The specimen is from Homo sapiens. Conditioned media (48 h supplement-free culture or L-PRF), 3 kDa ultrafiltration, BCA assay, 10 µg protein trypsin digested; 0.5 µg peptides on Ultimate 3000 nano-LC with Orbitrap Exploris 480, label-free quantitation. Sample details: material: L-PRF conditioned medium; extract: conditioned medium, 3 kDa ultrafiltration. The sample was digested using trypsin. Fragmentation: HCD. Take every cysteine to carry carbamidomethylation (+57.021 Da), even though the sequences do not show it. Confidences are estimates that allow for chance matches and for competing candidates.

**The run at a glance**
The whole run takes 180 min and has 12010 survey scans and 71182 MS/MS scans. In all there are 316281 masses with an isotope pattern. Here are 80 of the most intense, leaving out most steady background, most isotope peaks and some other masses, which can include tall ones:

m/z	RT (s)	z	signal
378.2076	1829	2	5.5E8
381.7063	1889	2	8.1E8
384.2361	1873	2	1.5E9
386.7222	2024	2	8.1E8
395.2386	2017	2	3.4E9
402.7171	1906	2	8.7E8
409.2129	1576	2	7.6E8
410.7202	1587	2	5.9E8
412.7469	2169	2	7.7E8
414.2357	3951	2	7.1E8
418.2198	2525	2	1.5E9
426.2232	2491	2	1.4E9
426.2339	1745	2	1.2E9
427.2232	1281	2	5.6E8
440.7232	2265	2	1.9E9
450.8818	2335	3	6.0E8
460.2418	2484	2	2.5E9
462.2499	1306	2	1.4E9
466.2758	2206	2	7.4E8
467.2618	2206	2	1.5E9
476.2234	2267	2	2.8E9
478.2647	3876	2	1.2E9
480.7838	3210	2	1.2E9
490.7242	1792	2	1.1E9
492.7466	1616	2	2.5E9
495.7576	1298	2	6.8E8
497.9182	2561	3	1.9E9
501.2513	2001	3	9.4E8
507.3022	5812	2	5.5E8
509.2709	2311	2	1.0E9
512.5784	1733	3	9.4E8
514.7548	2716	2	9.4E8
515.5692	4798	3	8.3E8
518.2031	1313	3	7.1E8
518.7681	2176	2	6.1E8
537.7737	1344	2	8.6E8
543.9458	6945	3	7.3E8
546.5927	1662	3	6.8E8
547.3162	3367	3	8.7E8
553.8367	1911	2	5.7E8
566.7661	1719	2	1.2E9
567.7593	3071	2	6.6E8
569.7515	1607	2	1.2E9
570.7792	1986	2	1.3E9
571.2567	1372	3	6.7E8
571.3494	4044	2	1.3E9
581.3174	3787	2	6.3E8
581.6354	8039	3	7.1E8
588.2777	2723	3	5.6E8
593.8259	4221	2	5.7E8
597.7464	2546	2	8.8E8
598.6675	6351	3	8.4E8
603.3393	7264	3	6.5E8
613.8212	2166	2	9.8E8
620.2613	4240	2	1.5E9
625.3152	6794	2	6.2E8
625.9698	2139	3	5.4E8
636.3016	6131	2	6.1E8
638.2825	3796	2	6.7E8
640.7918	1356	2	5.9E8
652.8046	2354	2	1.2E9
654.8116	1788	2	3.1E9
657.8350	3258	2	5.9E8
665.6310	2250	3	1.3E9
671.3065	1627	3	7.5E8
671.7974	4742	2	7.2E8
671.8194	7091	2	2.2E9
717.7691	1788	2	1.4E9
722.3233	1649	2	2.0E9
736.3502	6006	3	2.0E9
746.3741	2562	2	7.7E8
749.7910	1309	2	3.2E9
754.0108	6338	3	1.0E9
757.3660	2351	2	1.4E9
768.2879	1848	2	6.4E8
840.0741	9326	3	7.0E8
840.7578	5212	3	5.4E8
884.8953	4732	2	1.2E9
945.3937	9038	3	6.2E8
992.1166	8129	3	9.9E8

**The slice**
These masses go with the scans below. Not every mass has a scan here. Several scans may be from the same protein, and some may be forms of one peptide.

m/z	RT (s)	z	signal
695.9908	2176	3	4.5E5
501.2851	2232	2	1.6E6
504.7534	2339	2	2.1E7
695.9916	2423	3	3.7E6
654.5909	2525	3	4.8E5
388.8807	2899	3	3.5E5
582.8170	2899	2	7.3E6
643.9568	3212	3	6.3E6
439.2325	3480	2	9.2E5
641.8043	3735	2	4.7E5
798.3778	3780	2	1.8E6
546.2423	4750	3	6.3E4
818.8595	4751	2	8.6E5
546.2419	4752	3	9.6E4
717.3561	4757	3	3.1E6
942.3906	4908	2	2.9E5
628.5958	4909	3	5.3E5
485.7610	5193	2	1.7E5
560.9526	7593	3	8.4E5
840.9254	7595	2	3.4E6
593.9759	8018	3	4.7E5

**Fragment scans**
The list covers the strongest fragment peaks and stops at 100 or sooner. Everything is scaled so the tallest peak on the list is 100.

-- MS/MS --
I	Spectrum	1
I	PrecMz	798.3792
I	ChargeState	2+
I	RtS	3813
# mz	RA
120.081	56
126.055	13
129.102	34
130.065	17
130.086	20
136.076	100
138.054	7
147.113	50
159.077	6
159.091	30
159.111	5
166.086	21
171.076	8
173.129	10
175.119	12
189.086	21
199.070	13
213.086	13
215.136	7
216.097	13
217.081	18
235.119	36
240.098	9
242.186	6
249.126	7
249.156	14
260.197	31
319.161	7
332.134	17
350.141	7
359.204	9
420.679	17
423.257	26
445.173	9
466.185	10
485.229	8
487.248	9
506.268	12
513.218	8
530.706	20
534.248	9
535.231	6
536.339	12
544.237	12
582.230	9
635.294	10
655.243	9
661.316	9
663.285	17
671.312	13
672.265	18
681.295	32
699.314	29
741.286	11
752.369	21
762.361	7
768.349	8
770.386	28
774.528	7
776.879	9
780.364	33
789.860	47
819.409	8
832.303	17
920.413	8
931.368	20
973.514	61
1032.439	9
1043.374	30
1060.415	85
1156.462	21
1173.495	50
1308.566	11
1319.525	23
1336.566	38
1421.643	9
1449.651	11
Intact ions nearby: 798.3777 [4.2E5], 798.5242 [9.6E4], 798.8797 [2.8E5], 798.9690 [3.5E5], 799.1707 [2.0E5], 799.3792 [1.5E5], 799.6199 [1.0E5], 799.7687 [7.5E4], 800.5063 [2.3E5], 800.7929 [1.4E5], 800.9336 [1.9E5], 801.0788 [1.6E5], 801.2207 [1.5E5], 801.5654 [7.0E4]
Interpreted peaks:
Y immonium 136.076
b8 1060.415
b9 1173.495
y1 147.113
precursor-NH3++ 789.860
b10 1336.566
y1-H2O 129.102
y2 260.197
b8-NH3 1043.374
y3 423.257
b10-NH3 1319.525
b9-NH3 1156.462
y1-NH3 130.086
b7 931.368
b8++ 530.706
b5 672.265
b6 832.303
y4 536.339
b11 1449.651
a10 1308.566
b7++ 466.185
b5-NH3 655.243
a11 1421.643
y2-H2O 242.186
Potential peptides:
* [Carbamyl]-RNNEDCVEIYIK - doubtful, 30%

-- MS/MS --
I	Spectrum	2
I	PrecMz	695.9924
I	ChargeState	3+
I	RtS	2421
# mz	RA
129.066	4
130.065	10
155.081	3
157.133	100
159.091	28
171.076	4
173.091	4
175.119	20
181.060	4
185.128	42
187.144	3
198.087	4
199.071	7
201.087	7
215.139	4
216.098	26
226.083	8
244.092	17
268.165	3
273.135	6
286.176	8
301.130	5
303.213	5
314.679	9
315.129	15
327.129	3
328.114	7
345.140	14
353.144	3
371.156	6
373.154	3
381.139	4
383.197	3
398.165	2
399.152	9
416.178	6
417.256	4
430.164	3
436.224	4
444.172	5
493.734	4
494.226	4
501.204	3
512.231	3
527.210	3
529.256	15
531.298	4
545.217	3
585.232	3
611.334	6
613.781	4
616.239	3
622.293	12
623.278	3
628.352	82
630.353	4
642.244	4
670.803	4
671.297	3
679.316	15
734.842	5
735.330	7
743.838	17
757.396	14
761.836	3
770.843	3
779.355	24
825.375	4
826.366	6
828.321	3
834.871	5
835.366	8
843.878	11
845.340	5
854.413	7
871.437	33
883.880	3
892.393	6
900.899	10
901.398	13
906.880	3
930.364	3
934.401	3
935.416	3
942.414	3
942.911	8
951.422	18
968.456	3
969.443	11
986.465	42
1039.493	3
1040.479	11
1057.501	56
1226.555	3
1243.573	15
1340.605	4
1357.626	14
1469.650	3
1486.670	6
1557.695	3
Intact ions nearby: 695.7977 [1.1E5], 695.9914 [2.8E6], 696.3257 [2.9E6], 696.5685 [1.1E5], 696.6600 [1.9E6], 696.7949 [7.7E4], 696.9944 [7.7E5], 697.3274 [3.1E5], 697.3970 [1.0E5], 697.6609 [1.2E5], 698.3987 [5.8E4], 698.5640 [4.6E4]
Interpreted peaks:
a2 157.133
y5 628.352
y9 1057.501
b2 185.128
y8 986.465
y7 871.437
W immonium 159.091
internal-TN 216.098
y13++ 779.355
y1 175.119
y16++ 951.422
internal-NE 244.092
y12++ 743.838
b5 529.256
y10 1243.573
y11++ 679.316
internal-NEA 315.129
y6 757.396
y11 1357.626
internal-TNE 345.140
y15++ iso1 901.398
y10++ 622.293
y9-NH3 1040.479
y14++ 843.878
y8-NH3 969.443
y15++ 900.899
y5++ 314.679
b3 286.176
internal-NE-H2O 226.083
y14-NH3++ 835.366
y16-NH3++ 942.911
internal-EA 201.087
y12-NH3++ 735.330
y7-NH3 854.413
b8-NH3 826.366
y15-NH3++ 892.393
y12 1486.670
internal-NW-CO 273.135
internal-TNEA 416.178
y14-H2O++ 834.871
internal-NW 301.130
internal-NEAE 444.172
y2 303.213
internal-LT 215.139
b8-H2O 825.375
y11-NH3++ 670.803
y8++ 493.734
y10-NH3++ 613.781
y11-NH3 1340.605
y7++ 436.224
internal-TN-H2O 198.087
y4 531.298
internal-EA-CO 173.091
y3 417.256
b3-H2O 268.165
y13-NH3++ 770.843
internal-TNE-H2O 327.129
internal-LT-CO 187.144
b4-NH3 383.197
y9-H2O 1039.493
b5-NH3 512.231
y12-NH3 1469.650
y13 1557.695
y8-H2O 968.456
y10-NH3 1226.555
y16-H2O++ 942.414
Potential peptides:
* ALTNEAENWADNEPNNKR - confident, 99%

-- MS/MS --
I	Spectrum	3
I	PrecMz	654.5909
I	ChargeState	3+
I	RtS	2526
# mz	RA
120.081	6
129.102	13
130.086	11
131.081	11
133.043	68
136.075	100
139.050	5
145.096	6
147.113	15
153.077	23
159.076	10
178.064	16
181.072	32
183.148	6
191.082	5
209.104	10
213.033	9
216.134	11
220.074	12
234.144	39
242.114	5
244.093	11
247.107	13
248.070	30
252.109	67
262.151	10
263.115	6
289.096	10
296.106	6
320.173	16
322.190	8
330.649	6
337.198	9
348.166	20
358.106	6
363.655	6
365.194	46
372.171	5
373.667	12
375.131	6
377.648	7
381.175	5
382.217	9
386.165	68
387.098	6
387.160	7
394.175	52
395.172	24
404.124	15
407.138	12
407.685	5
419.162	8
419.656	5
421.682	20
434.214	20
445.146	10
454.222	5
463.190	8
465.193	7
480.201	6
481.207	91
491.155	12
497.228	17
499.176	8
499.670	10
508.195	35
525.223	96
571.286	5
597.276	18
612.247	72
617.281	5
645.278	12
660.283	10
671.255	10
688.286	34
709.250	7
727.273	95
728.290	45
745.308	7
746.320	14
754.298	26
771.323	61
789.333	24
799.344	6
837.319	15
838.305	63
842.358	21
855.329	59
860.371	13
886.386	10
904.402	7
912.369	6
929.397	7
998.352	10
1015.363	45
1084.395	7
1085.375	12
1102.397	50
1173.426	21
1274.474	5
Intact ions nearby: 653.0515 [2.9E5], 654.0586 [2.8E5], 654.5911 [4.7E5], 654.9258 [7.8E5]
Interpreted peaks:
Y immonium 136.075
b4 525.223
y6 727.273
y4 481.207
y5 612.247
C(cam) immonium 133.043
b6-H2O++ 386.165
b2 252.109
y7-NH3 838.305
b6-H2O 771.323
y7 855.329
y3 394.175
y9 1102.397
b3 365.194
y8 1015.363
y2 234.144
b5 688.286
b1 181.072
internal-SC 248.070
b6++ 395.172
b6 789.333
a1 153.077
y10 1173.426
b7-H2O 842.358
b7-H2O++ 421.682
a4 497.228
internal-CQD 404.124
y7-H2O 837.319
y1 147.113
b7 860.371
y1-H2O 129.102
internal-SCQD 491.155
internal-SC-CO 220.074
y9-NH3 1085.375
internal-AS-CO 131.081
y1-NH3 130.086
internal-QD 244.093
y2-H2O 216.134
internal-CQ 289.096
y8-NH3++ 499.670
internal-AS 159.076
a3 337.198
y7-H2O++ 419.162
y8-H2O++ 499.176
b8-H2O 929.397
b4++ 263.115
internal-QDM 375.131
y11 1274.474
y7-NH3++ 419.656
Potential peptides:
* [Carbamyl]-HALCYTASCQDMSCSK - leaning, 75%

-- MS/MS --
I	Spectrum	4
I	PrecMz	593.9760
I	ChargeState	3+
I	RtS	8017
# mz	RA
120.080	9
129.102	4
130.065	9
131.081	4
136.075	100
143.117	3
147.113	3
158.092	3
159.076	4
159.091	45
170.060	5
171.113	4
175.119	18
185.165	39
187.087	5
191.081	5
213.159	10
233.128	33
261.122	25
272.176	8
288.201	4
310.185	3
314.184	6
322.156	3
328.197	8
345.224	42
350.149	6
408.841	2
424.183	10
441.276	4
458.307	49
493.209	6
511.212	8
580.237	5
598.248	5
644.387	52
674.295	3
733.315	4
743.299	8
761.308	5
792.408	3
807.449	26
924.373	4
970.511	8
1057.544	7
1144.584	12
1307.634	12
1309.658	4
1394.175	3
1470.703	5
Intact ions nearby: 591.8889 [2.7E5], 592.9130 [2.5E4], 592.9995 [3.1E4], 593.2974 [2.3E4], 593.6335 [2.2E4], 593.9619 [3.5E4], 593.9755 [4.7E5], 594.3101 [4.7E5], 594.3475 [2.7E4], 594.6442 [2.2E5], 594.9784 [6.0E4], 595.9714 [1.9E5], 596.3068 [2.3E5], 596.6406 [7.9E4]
Interpreted peaks:
Y immonium 136.075
y5 644.387
y4 458.307
W immonium 159.091
y3 345.224
a2 185.165
internal-PY-CO 233.128
y6 807.449
internal-PY 261.122
y1 175.119
y10 1307.634
y9 1144.584
internal-PYY 424.183
b2 213.159
y7 970.511
y3-NH3 328.197
y8 1057.544
y5-NH3++ 314.184
internal-YW 350.149
internal-PYYSSY 761.308
internal-PYYSS 598.248
y11 1470.703
y2 288.201
internal-IG 171.113
y1-NH3 158.092
internal-YW-CO 322.156
internal-IG-CO 143.117
Potential peptides:
* VLPYYSSYYWIGIR - confident, 99%

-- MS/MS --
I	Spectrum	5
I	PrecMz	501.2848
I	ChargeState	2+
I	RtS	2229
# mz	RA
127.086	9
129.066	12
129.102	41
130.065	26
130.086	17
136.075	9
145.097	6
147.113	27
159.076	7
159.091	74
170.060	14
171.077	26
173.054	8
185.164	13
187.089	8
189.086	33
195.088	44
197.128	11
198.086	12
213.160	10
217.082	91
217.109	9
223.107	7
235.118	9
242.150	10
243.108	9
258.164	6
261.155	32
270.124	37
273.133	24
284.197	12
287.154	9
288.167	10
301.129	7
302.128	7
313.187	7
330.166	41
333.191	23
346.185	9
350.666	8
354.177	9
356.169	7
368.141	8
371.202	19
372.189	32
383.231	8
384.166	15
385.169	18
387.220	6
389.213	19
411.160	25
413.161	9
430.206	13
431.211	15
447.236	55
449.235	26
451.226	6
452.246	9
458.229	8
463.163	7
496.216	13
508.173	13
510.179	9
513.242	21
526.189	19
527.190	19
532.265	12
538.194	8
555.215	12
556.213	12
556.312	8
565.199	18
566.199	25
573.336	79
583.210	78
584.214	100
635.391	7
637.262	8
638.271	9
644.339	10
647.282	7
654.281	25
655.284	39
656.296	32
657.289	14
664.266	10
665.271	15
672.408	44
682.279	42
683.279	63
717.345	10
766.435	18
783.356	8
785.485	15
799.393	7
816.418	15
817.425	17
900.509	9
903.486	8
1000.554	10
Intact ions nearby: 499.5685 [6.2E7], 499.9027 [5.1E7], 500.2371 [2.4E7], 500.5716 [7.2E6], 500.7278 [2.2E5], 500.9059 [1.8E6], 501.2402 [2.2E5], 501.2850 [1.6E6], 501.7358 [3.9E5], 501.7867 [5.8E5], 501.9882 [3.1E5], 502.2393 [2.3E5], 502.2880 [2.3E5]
Interpreted peaks:
b2 217.082
y5 573.336
y6 672.408
y1-H2O 129.102
b3 330.166
a2 189.086
y2 261.155
y3-NH3 372.189
y1 147.113
y3 389.213
y3-H2O 371.202
y1-NH3 130.086
y7 785.485
internal-LVA 284.197
y8 900.509
y5-NH3 556.312
internal-AIQ 313.187
Potential peptides:
* TDLVAIQNK - confident, 99%

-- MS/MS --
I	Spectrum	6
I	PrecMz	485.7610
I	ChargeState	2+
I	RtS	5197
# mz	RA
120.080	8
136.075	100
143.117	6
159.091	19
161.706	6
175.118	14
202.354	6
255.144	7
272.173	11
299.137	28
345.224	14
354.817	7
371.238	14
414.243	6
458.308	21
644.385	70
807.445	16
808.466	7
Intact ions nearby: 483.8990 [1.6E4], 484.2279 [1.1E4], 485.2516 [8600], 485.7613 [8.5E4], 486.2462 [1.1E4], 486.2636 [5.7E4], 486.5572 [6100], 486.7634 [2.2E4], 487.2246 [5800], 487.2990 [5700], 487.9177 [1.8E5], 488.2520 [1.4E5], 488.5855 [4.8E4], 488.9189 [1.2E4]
Against scan 4, the neutral mass is about 809.40 Da lighter. The peaks in common include that scan's y1, y3, y4, y5 and y6.
Interpreted peaks:
Y immonium 136.075
y5 644.385
a2 299.137
y4 458.308
W immonium 159.091
y6 807.445
y1 175.118
y3 345.224
Potential peptides:
* YYWIGIR - confident, 99%

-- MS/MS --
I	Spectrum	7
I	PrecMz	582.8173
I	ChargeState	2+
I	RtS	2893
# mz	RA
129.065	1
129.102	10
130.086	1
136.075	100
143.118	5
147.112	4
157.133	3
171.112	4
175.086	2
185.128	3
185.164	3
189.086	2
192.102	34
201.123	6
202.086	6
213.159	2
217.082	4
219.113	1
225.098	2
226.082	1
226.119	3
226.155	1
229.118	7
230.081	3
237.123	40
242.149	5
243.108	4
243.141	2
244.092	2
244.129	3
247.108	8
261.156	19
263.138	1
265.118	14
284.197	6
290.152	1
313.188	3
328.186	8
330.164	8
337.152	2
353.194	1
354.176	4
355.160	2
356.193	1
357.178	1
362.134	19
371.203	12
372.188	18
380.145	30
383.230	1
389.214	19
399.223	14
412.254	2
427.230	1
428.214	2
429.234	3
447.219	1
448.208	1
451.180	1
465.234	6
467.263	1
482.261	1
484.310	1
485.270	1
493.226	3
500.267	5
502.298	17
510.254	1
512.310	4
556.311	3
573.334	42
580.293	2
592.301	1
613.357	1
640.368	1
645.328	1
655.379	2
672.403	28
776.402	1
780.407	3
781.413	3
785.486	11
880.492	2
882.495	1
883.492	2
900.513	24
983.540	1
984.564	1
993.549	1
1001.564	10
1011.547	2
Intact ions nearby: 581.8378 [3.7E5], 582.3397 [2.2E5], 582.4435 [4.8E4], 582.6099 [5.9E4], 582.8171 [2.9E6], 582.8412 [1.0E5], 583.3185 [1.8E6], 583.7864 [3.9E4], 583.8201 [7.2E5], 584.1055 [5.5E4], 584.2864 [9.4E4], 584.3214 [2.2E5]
Relative to scan 5, the neutral mass is about 163.07 Da heavier. Recurring here: that scan's y1, y2, y3, y5, y6, y7 and y8. Moved by the same mass: that scan's b2 to 380.145 (b3 here), b3 to 493.226 (b4 here).
Interpreted peaks:
Y immonium 136.075
y5 573.334
a2 237.123
b3 380.145
y6 672.403
y8 900.513
b3-H2O 362.134
y3 389.214
y2 261.156
y3-NH3 372.188
y4 502.298
b2 265.118
internal-DLVA 399.223
y3-H2O 371.203
y7 785.486
y1-H2O 129.102
y9 1001.564
internal-TDL 330.164
b2-H2O 247.108
internal-DLV 328.186
internal-DL 229.118
internal-DL-CO 201.123
internal-LVA 284.197
a4 465.234
internal-IQ 242.149
internal-VA-CO 143.118
internal-TD 217.082
internal-VA 171.112
y1 147.112
internal-QN 243.108
b4 493.226
internal-AIQ 313.188
y2-NH3 244.129
y5-NH3 556.311
internal-LV-CO 185.164
internal-AI 185.128
internal-AI-CO 157.133
internal-TDLV 429.234
internal-VAIQ 412.254
y6-NH3 655.379
y8-NH3 883.492
internal-LV 213.159
internal-TD-CO 189.086
internal-AIQN 427.230
y1-NH3 130.086
internal-IQN 356.193
y4-NH3 485.270
y8-H2O 882.495
b6-H2O 645.328
b5 592.301
Potential peptides:
* YTDLVAIQNK - confident, 99%

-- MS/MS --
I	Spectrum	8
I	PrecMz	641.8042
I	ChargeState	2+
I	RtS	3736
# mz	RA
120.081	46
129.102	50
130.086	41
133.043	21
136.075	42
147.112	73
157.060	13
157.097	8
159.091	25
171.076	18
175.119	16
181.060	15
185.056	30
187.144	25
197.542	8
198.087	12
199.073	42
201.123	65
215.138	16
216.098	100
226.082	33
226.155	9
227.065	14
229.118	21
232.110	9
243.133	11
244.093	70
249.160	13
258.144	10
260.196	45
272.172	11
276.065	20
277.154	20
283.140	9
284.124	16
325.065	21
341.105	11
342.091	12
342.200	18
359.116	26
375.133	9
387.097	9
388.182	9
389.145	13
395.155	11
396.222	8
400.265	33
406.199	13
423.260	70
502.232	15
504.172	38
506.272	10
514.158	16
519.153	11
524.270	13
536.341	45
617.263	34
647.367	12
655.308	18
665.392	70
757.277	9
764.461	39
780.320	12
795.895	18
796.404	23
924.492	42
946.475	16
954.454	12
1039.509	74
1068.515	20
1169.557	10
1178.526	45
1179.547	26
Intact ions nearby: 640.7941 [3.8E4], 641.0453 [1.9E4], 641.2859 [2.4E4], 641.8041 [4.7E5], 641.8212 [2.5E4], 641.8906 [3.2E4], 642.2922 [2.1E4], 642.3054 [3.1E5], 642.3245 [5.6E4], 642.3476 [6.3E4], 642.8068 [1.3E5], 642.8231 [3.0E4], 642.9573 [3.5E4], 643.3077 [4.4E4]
Interpreted peaks:
a2 216.098
y8 1039.509
y1 147.112
y5 665.392
y3 423.260
b2 244.093
internal-VE-CO 201.123
y1-H2O 129.102
y2 260.196
y4 536.341
Y immonium 136.075
y7 924.492
y1-NH3 130.086
y6 764.461
internal-EDCV 504.172
b2-H2O 226.082
b3 359.116
internal-VE 229.118
C(cam) immonium 133.043
internal-DC 276.065
internal-IY 277.154
internal-VEI 342.200
internal-EI-CO 215.138
internal-CVEI 502.232
b2-NH3 227.065
internal-IY-CO 249.160
internal-EIY 406.199
b3-NH3 342.091
y5-H2O 647.367
internal-EI 243.133
b4 519.153
b3-H2O 341.105
internal-DCV 375.133
Potential peptides:
* NEDCVEIYIK - confident, 99%

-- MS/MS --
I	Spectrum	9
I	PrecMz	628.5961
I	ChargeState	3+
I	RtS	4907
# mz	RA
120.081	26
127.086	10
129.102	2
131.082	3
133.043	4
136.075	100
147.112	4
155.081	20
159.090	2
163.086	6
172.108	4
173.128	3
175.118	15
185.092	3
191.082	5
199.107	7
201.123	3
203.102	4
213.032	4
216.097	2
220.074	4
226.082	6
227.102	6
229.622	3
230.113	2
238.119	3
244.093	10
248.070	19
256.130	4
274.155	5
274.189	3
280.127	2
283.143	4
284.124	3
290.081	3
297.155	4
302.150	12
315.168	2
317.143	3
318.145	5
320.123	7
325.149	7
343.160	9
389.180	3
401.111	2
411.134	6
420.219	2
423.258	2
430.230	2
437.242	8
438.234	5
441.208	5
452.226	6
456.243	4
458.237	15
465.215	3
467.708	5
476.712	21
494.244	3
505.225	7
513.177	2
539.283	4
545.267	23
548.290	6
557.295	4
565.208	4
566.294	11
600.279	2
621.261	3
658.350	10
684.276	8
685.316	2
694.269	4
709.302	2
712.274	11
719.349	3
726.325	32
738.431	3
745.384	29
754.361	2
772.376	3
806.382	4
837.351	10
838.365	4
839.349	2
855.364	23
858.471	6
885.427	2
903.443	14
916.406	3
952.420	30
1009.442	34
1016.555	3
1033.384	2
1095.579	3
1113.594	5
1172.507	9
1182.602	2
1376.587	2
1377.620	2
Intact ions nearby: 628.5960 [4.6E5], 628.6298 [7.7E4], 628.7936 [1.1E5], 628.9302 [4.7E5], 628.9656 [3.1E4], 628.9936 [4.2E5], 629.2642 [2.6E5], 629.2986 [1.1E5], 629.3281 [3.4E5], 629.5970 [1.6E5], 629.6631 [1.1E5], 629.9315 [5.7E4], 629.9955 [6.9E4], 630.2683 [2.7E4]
Interpreted peaks:
Y immonium 136.075
y8 1009.442
y5 726.325
y7 952.420
F immonium 120.081
y6 855.364
y7++ 476.712
internal-PG 155.081
b2 248.070
y1 175.118
internal-PGF 302.150
b6 712.274
y4 566.294
internal-PG-CO 127.086
y6-H2O 837.351
y9 1172.507
internal-PE-CO 199.107
y8++ 505.225
internal-PE 227.102
b3 411.134
y4-H2O 548.290
y7-H2O++ 467.708
internal-YPG 318.145
b5 565.208
b6-H2O 694.269
a2 220.074
C(cam) immonium 133.043
internal-GPE 284.124
y2 274.189
internal-EC 290.081
internal-YPGF 465.215
y11 1376.587
y5-NH3 709.302
y3-NH3 420.219
Potential peptides:
* SCYPGFYGPECEYVR - confident, 99%

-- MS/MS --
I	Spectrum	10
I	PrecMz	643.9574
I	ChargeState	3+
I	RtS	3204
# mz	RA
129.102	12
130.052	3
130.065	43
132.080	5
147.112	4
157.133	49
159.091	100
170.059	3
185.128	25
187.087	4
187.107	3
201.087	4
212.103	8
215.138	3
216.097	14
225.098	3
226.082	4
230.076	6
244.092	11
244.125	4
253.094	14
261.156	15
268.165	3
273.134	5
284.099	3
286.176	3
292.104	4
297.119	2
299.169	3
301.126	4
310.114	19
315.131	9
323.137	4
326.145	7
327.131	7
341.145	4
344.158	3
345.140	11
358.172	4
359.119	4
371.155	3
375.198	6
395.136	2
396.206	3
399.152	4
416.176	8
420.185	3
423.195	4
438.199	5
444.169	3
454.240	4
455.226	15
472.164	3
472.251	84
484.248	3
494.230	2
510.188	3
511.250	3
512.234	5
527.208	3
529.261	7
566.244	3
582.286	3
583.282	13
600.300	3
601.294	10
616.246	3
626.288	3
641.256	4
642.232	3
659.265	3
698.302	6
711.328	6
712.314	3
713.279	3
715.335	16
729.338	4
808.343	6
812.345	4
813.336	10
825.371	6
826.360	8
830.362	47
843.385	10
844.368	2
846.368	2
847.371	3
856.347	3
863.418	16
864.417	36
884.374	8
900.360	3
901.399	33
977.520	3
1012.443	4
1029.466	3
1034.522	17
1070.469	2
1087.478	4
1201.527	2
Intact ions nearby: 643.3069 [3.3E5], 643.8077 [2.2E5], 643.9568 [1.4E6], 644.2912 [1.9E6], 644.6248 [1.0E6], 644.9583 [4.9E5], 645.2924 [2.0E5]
Against scan 2, this peptide measures about 156.11 Da lighter. Shared peaks include that scan's b2, b3 and b5. Shifted by that mass: that scan's y2 to 147.112 (y1 here), y3 to 261.156 (y2 here), y4 to 375.198 (y3 here), y5 to 472.251 (y4 here), y6 to 601.294 (y5 here).
Interpreted peaks:
W immonium 159.091
y4 472.251
a2 157.133
y7 830.362
y8 901.399
b2 185.128
y6 715.335
y2 261.156
y4-NH3 455.226
internal-TN 216.097
y1-H2O 129.102
internal-NE 244.092
internal-TNE 345.140
y7-NH3 813.336
b8 843.385
y5 601.294
internal-NEA 315.131
internal-PN 212.103
internal-TNEA 416.176
b8-NH3 826.360
y8-NH3 884.374
b5 529.261
internal-PNN 326.145
internal-TNE-H2O 327.131
b8-H2O 825.371
internal-DN 230.076
y6-NH3 698.302
y3 375.198
b7-H2O 711.328
b5-NH3 512.234
y9 1087.478
y6++ 358.172
internal-NE-H2O 226.082
b9-NH3 1012.443
internal-NEP 341.145
b7 729.338
y4-H2O 454.240
internal-DNE 359.119
y7-H2O 812.345
internal-NEP-H2O 323.137
y1 147.112
y2-NH3 244.125
internal-EA 201.087
b3 286.176
b6 600.300
b7-NH3 712.314
internal-NEAE 444.169
b5-H2O 511.250
b9 1029.466
b6-H2O 582.286
internal-LT 215.138
b3-H2O 268.165
internal-NEA-H2O 297.119
y10 1201.527
Potential peptides:
* ALTNEAENWADNEPNNK - confident, 99%

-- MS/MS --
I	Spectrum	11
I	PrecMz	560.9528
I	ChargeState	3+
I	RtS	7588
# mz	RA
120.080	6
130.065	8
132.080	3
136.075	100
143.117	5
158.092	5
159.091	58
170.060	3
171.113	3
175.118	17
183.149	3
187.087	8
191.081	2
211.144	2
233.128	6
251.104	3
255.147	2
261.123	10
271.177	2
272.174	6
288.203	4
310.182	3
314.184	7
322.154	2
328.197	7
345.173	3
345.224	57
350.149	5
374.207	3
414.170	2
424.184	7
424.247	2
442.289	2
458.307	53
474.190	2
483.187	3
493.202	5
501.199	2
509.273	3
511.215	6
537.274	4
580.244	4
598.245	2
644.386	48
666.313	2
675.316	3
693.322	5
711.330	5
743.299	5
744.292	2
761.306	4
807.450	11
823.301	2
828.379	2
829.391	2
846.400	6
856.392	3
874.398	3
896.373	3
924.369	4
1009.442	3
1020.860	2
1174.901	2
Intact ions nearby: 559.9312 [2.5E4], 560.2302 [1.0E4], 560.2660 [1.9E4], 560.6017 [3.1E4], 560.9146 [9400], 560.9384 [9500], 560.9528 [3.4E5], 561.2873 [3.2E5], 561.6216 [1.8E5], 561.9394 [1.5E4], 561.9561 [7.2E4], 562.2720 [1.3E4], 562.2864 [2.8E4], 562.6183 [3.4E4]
Against scan 4, this peptide measures about 99.07 Da lighter. Shared peaks include scan 4's y1, y2, y3, y4, y5 and y6.
Interpreted peaks:
Y immonium 136.075
W immonium 159.091
y3 345.224
y4 458.307
y5 644.386
y1 175.118
y6 807.450
internal-PY 261.123
internal-PYY 424.184
y5-NH3++ 314.184
y3-NH3 328.197
internal-PYYS 511.215
internal-PY-CO 233.128
a7 846.400
b6-H2O 693.322
internal-IG-CO 143.117
b6 711.330
y1-NH3 158.092
internal-YW 350.149
b4 537.274
y2 288.203
b7 874.398
a2 183.149
b3 374.207
a4 509.273
internal-IG 171.113
b7-H2O 856.392
internal-YS 251.104
y2-NH3 271.177
b2 211.144
internal-YYSS 501.199
internal-YW-CO 322.154
Potential peptides:
* LPYYSSYYWIGIR - confident, 99%

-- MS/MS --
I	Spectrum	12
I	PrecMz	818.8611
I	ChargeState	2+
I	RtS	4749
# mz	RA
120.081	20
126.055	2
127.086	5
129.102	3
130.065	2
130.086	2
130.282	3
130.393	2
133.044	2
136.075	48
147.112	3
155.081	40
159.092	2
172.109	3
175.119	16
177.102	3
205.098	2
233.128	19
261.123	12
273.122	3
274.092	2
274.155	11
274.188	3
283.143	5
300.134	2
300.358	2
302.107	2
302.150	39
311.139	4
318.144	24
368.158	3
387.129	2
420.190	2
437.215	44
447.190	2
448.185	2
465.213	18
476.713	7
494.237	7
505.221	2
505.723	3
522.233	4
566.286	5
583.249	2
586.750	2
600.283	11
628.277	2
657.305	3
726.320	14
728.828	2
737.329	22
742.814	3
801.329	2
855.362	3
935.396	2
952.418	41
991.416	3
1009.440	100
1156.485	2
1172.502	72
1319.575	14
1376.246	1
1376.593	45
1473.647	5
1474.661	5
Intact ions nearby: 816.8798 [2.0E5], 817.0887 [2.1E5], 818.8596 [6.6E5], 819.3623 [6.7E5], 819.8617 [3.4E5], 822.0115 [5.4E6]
Against scan 9, the neutral mass is about 247.06 Da lighter. Shared peaks include scan 9's y5, y6, y7, y7++, y8, y8++, y9 and y11. Shifted by that mass: that scan's b5 to 318.144 (b3 here), b6 to 465.213 (b4 here).
Interpreted peaks:
y8 1009.440
y9 1172.502
Y immonium 136.075
y11 1376.593
a4 437.215
y7 952.418
internal-PG 155.081
internal-PGF 302.150
b3 318.144
y12++ 737.329
F immonium 120.081
a2 233.128
b4 465.213
y1 175.119
y5 726.320
y10 1319.575
b2 261.123
a5 600.283
y7++ 476.713
y12 iso1 1474.661
y12 1473.647
internal-FY-CO 283.143
y4 566.286
internal-PG-CO 127.086
internal-PGFYG 522.233
internal-FY 311.139
internal-GF-CO 177.102
y6 855.362
internal-GFY 368.158
y2 274.188
y8++ iso1 505.723
b5 628.277
y8++ 505.221
y9++ 586.750
b3-H2O 300.134
C(cam) immonium 133.044
y7-NH3 935.396
internal-YGPE 447.190
internal-GF 205.098
Potential peptides:
* YPGFYGPECEYVR - confident, 99%

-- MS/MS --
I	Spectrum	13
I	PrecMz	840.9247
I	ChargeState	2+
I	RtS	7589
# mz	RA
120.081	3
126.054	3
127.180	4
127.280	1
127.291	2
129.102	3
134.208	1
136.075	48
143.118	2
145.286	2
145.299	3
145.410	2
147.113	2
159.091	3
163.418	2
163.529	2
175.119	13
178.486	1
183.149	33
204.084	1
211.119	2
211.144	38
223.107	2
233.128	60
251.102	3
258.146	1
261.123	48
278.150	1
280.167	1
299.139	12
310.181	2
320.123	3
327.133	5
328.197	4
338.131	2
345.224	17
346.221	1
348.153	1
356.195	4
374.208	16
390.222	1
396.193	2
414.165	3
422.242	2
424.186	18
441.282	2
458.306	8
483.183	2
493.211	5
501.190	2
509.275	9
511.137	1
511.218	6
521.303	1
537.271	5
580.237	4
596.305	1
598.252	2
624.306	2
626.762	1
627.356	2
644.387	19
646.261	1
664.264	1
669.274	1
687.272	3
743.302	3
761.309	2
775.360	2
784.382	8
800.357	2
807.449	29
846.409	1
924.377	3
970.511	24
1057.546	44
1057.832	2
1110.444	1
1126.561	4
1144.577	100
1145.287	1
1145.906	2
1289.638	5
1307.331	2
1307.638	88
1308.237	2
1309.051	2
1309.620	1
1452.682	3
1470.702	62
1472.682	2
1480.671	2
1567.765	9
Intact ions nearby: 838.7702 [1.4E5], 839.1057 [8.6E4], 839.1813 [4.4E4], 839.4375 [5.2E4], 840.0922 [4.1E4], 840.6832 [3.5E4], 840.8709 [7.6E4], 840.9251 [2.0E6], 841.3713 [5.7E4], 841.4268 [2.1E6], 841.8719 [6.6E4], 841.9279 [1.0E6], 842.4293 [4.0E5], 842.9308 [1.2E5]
Same neutral mass as scan 11, in a different charge state and at about the same time. The peaks in common include scan 11's b2, b3, b4, y1, y3, y4, y5 and y6.
Interpreted peaks:
y9 1144.577
y10 1307.638
y11 1470.702
internal-PY-CO 233.128
Y immonium 136.075
internal-PY 261.123
y8 1057.546
b2 211.144
a2 183.149
y6 807.449
y7 970.511
y5 644.387
internal-PYY 424.186
y3 345.224
b3 374.208
y1 175.119
internal-YY-CO 299.139
y12 1567.765
a4 509.275
y4 458.306
y12++ 784.382
internal-PYYS 511.218
b4 537.271
y10-H2O 1289.638
internal-YY 327.133
b3-H2O 356.195
y9-H2O 1126.561
y3-NH3 328.197
internal-YS 251.102
W immonium 159.091
y11-H2O 1452.682
internal-YYS 414.165
b5 624.306
y4-NH3 441.282
y5-NH3 627.356
internal-PYYSS 598.252
internal-YS-CO 223.107
internal-PYYSSY 761.309
a5 596.305
Potential peptides:
* LPYYSSYYWIGIR - confident, 99%

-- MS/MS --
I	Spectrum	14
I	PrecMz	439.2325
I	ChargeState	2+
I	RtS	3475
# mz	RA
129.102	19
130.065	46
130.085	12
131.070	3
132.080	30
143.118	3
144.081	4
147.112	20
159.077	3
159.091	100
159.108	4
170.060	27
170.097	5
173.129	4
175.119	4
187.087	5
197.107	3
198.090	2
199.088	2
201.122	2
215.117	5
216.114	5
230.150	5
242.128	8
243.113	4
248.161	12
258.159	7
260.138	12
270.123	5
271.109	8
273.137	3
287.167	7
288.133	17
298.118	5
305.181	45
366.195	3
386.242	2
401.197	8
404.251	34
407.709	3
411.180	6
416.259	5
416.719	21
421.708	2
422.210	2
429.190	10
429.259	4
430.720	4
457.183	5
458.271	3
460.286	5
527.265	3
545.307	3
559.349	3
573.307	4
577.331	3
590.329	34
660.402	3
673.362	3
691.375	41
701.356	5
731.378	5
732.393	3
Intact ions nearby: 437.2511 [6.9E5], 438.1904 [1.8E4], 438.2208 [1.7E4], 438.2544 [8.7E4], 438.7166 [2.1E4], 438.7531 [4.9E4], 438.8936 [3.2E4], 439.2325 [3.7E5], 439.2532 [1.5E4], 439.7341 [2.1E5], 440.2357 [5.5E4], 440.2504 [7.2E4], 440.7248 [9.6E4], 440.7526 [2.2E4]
Interpreted peaks:
W immonium 159.091
y3 305.181
y6 691.375
y4 404.251
y5 590.329
y1 147.112
y1-H2O 129.102
b2 288.133
a2 260.138
y2 248.161
y1-NH3 130.085
y2-H2O 230.150
b2-H2O 270.123
precursor-NH3++ 430.720
y5-NH3 573.307
internal-GT 159.077
y6-H2O 673.362
y4-H2O 386.242
Potential peptides:
* WTWVGTK - confident, 99%

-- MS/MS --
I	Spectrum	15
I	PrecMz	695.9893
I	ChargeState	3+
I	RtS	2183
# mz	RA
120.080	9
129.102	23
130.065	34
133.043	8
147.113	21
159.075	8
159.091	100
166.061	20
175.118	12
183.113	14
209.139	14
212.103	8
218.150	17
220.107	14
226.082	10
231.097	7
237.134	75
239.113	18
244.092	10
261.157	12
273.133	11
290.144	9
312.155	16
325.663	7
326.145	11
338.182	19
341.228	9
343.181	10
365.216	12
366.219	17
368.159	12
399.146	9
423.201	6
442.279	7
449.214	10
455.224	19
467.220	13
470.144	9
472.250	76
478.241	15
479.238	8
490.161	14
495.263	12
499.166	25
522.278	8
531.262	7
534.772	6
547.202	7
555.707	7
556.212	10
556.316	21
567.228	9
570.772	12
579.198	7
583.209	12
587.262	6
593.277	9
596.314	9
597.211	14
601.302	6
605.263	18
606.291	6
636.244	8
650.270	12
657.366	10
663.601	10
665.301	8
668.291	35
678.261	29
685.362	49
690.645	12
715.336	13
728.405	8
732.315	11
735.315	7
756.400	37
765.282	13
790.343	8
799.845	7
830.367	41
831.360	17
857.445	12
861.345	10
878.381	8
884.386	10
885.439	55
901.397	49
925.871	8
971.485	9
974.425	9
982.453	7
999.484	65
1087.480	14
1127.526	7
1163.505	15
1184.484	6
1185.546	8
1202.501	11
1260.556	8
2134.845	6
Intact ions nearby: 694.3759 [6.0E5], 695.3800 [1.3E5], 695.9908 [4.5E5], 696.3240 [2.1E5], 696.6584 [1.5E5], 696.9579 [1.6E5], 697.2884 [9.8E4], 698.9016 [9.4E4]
Compared with scan 10, this peptide measures about 156.10 Da heavier. Shared peaks include scan 10's y1, y2, y4, y5, y6, y7, y8 and y9. Moved by the same mass: that scan's b5 to 685.362 (b6 here), b6 to 756.400 (b7 here), b7 to 885.439 (b8 here), b8 to 999.484 (b9 here), b9 to 1185.546 (b10 here).
Interpreted peaks:
W immonium 159.091
y4 472.250
b9 999.484
b8 885.439
b6 685.362
y8 901.397
y7 830.367
b7 756.400
y1-H2O 129.102
b5 556.316
y1 147.113
y4-NH3 455.224
y9 1087.480
b2-NH3 183.113
y6 715.336
y2 261.157
internal-PNN 326.145
b6++ 343.181
internal-T[Formyl]N-H2O 226.082
internal-T[Formyl]N 244.092
y8-NH3 884.386
a9 971.485
b10++ 593.277
b10 1185.546
internal-PN 212.103
y15-H2O++ 878.381
b9-NH3 982.453
y5 601.302
y10-NH3 1184.484
Potential peptides:
* KALT[Formyl]NEAENWADNEPNNK - fairly confident, 85%

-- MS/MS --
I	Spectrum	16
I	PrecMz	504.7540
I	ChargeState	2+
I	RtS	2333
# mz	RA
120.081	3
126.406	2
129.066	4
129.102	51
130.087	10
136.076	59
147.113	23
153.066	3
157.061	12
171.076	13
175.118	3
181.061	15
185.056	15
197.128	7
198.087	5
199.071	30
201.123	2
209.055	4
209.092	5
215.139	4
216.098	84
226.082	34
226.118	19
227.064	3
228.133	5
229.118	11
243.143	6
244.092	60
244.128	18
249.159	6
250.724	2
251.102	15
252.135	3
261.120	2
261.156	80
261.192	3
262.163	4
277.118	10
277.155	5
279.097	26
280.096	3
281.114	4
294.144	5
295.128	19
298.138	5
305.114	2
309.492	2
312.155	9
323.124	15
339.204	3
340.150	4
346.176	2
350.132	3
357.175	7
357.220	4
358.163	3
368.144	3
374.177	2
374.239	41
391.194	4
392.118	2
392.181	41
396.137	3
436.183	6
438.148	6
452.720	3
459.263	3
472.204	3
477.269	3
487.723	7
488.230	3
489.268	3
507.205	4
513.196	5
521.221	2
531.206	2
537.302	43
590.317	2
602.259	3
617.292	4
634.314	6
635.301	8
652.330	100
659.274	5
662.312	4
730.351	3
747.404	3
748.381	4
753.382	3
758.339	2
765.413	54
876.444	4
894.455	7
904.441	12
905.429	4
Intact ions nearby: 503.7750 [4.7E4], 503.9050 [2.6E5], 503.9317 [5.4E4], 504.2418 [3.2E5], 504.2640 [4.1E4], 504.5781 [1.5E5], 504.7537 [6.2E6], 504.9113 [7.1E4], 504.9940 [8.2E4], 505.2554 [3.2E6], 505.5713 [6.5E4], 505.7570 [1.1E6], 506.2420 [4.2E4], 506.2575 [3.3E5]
Interpreted peaks:
y5 652.330
a2 216.098
y2 261.156
b2 244.092
Y immonium 136.076
y6 765.413
y1-H2O 129.102
y4 537.302
internal-IDY 392.181
y3 374.239
b2-H2O 226.082
internal-DY 279.097
y1 147.113
y2-NH3 244.128
internal-DY-CO 251.102
internal-ID 229.118
y1-NH3 130.087
y5-NH3 635.301
y7 894.455
b3 357.175
y5-H2O 634.314
internal-YL-CO 249.159
y2-H2O 243.143
internal-YL 277.155
internal-LN 228.133
y7-H2O 876.444
b3-NH3 340.150
y6-NH3 748.381
internal-YLN 391.194
y6-H2O 747.404
b4 472.204
b2-NH3 227.064
internal-EID 358.163
internal-EIDY 521.221
internal-ID-CO 201.123
Potential peptides:
* NEIDYLNK - confident, 99%

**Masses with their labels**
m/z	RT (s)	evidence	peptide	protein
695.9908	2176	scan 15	KALT[Formyl]NEAENWADNEPNNK	SELP
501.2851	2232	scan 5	TDLVAIQNK	SELP (or a close relative)
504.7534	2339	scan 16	NEIDYLNK	SELP
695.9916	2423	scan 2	ALTNEAENWADNEPNNKR	SELP
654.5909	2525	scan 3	[Carbamyl]-HALCYTASCQDMSCSK (uncertain)	SELP, if the peptide is right
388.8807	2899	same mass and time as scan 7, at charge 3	YTDLVAIQNK	SELP (or a close relative)
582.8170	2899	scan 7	YTDLVAIQNK	SELP (or a close relative)
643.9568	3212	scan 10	ALTNEAENWADNEPNNK	SELP
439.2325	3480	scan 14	WTWVGTK	SELP
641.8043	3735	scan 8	NEDCVEIYIK	SELP
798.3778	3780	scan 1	[Carbamyl]-RNNEDCVEIYIK (only a guess)	SELP, if the peptide is right
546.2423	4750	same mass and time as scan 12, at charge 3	YPGFYGPECEYVR	SELP
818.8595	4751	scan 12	YPGFYGPECEYVR	SELP
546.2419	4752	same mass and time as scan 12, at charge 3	YPGFYGPECEYVR	SELP
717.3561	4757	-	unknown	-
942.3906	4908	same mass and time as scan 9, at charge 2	SCYPGFYGPECEYVR	SELP
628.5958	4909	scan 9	SCYPGFYGPECEYVR	SELP
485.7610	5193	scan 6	YYWIGIR	SELP (or a close relative)
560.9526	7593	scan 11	LPYYSSYYWIGIR	SELP
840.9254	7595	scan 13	LPYYSSYYWIGIR	SELP
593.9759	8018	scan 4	VLPYYSSYYWIGIR	SELP

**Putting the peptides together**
- Scans 2, 4, 5, 6, 7, 8, 9, 10, 11, 12, 13, 14, 15 and 16: 13 peptides of P-selectin (SELP, P16109). These scans cover residues 64-95, 101-126, 128-137 and 184-198 of its 830 residues. 3 of the peptides could also come from a close relative. Scans 1 and 3 may belong here too.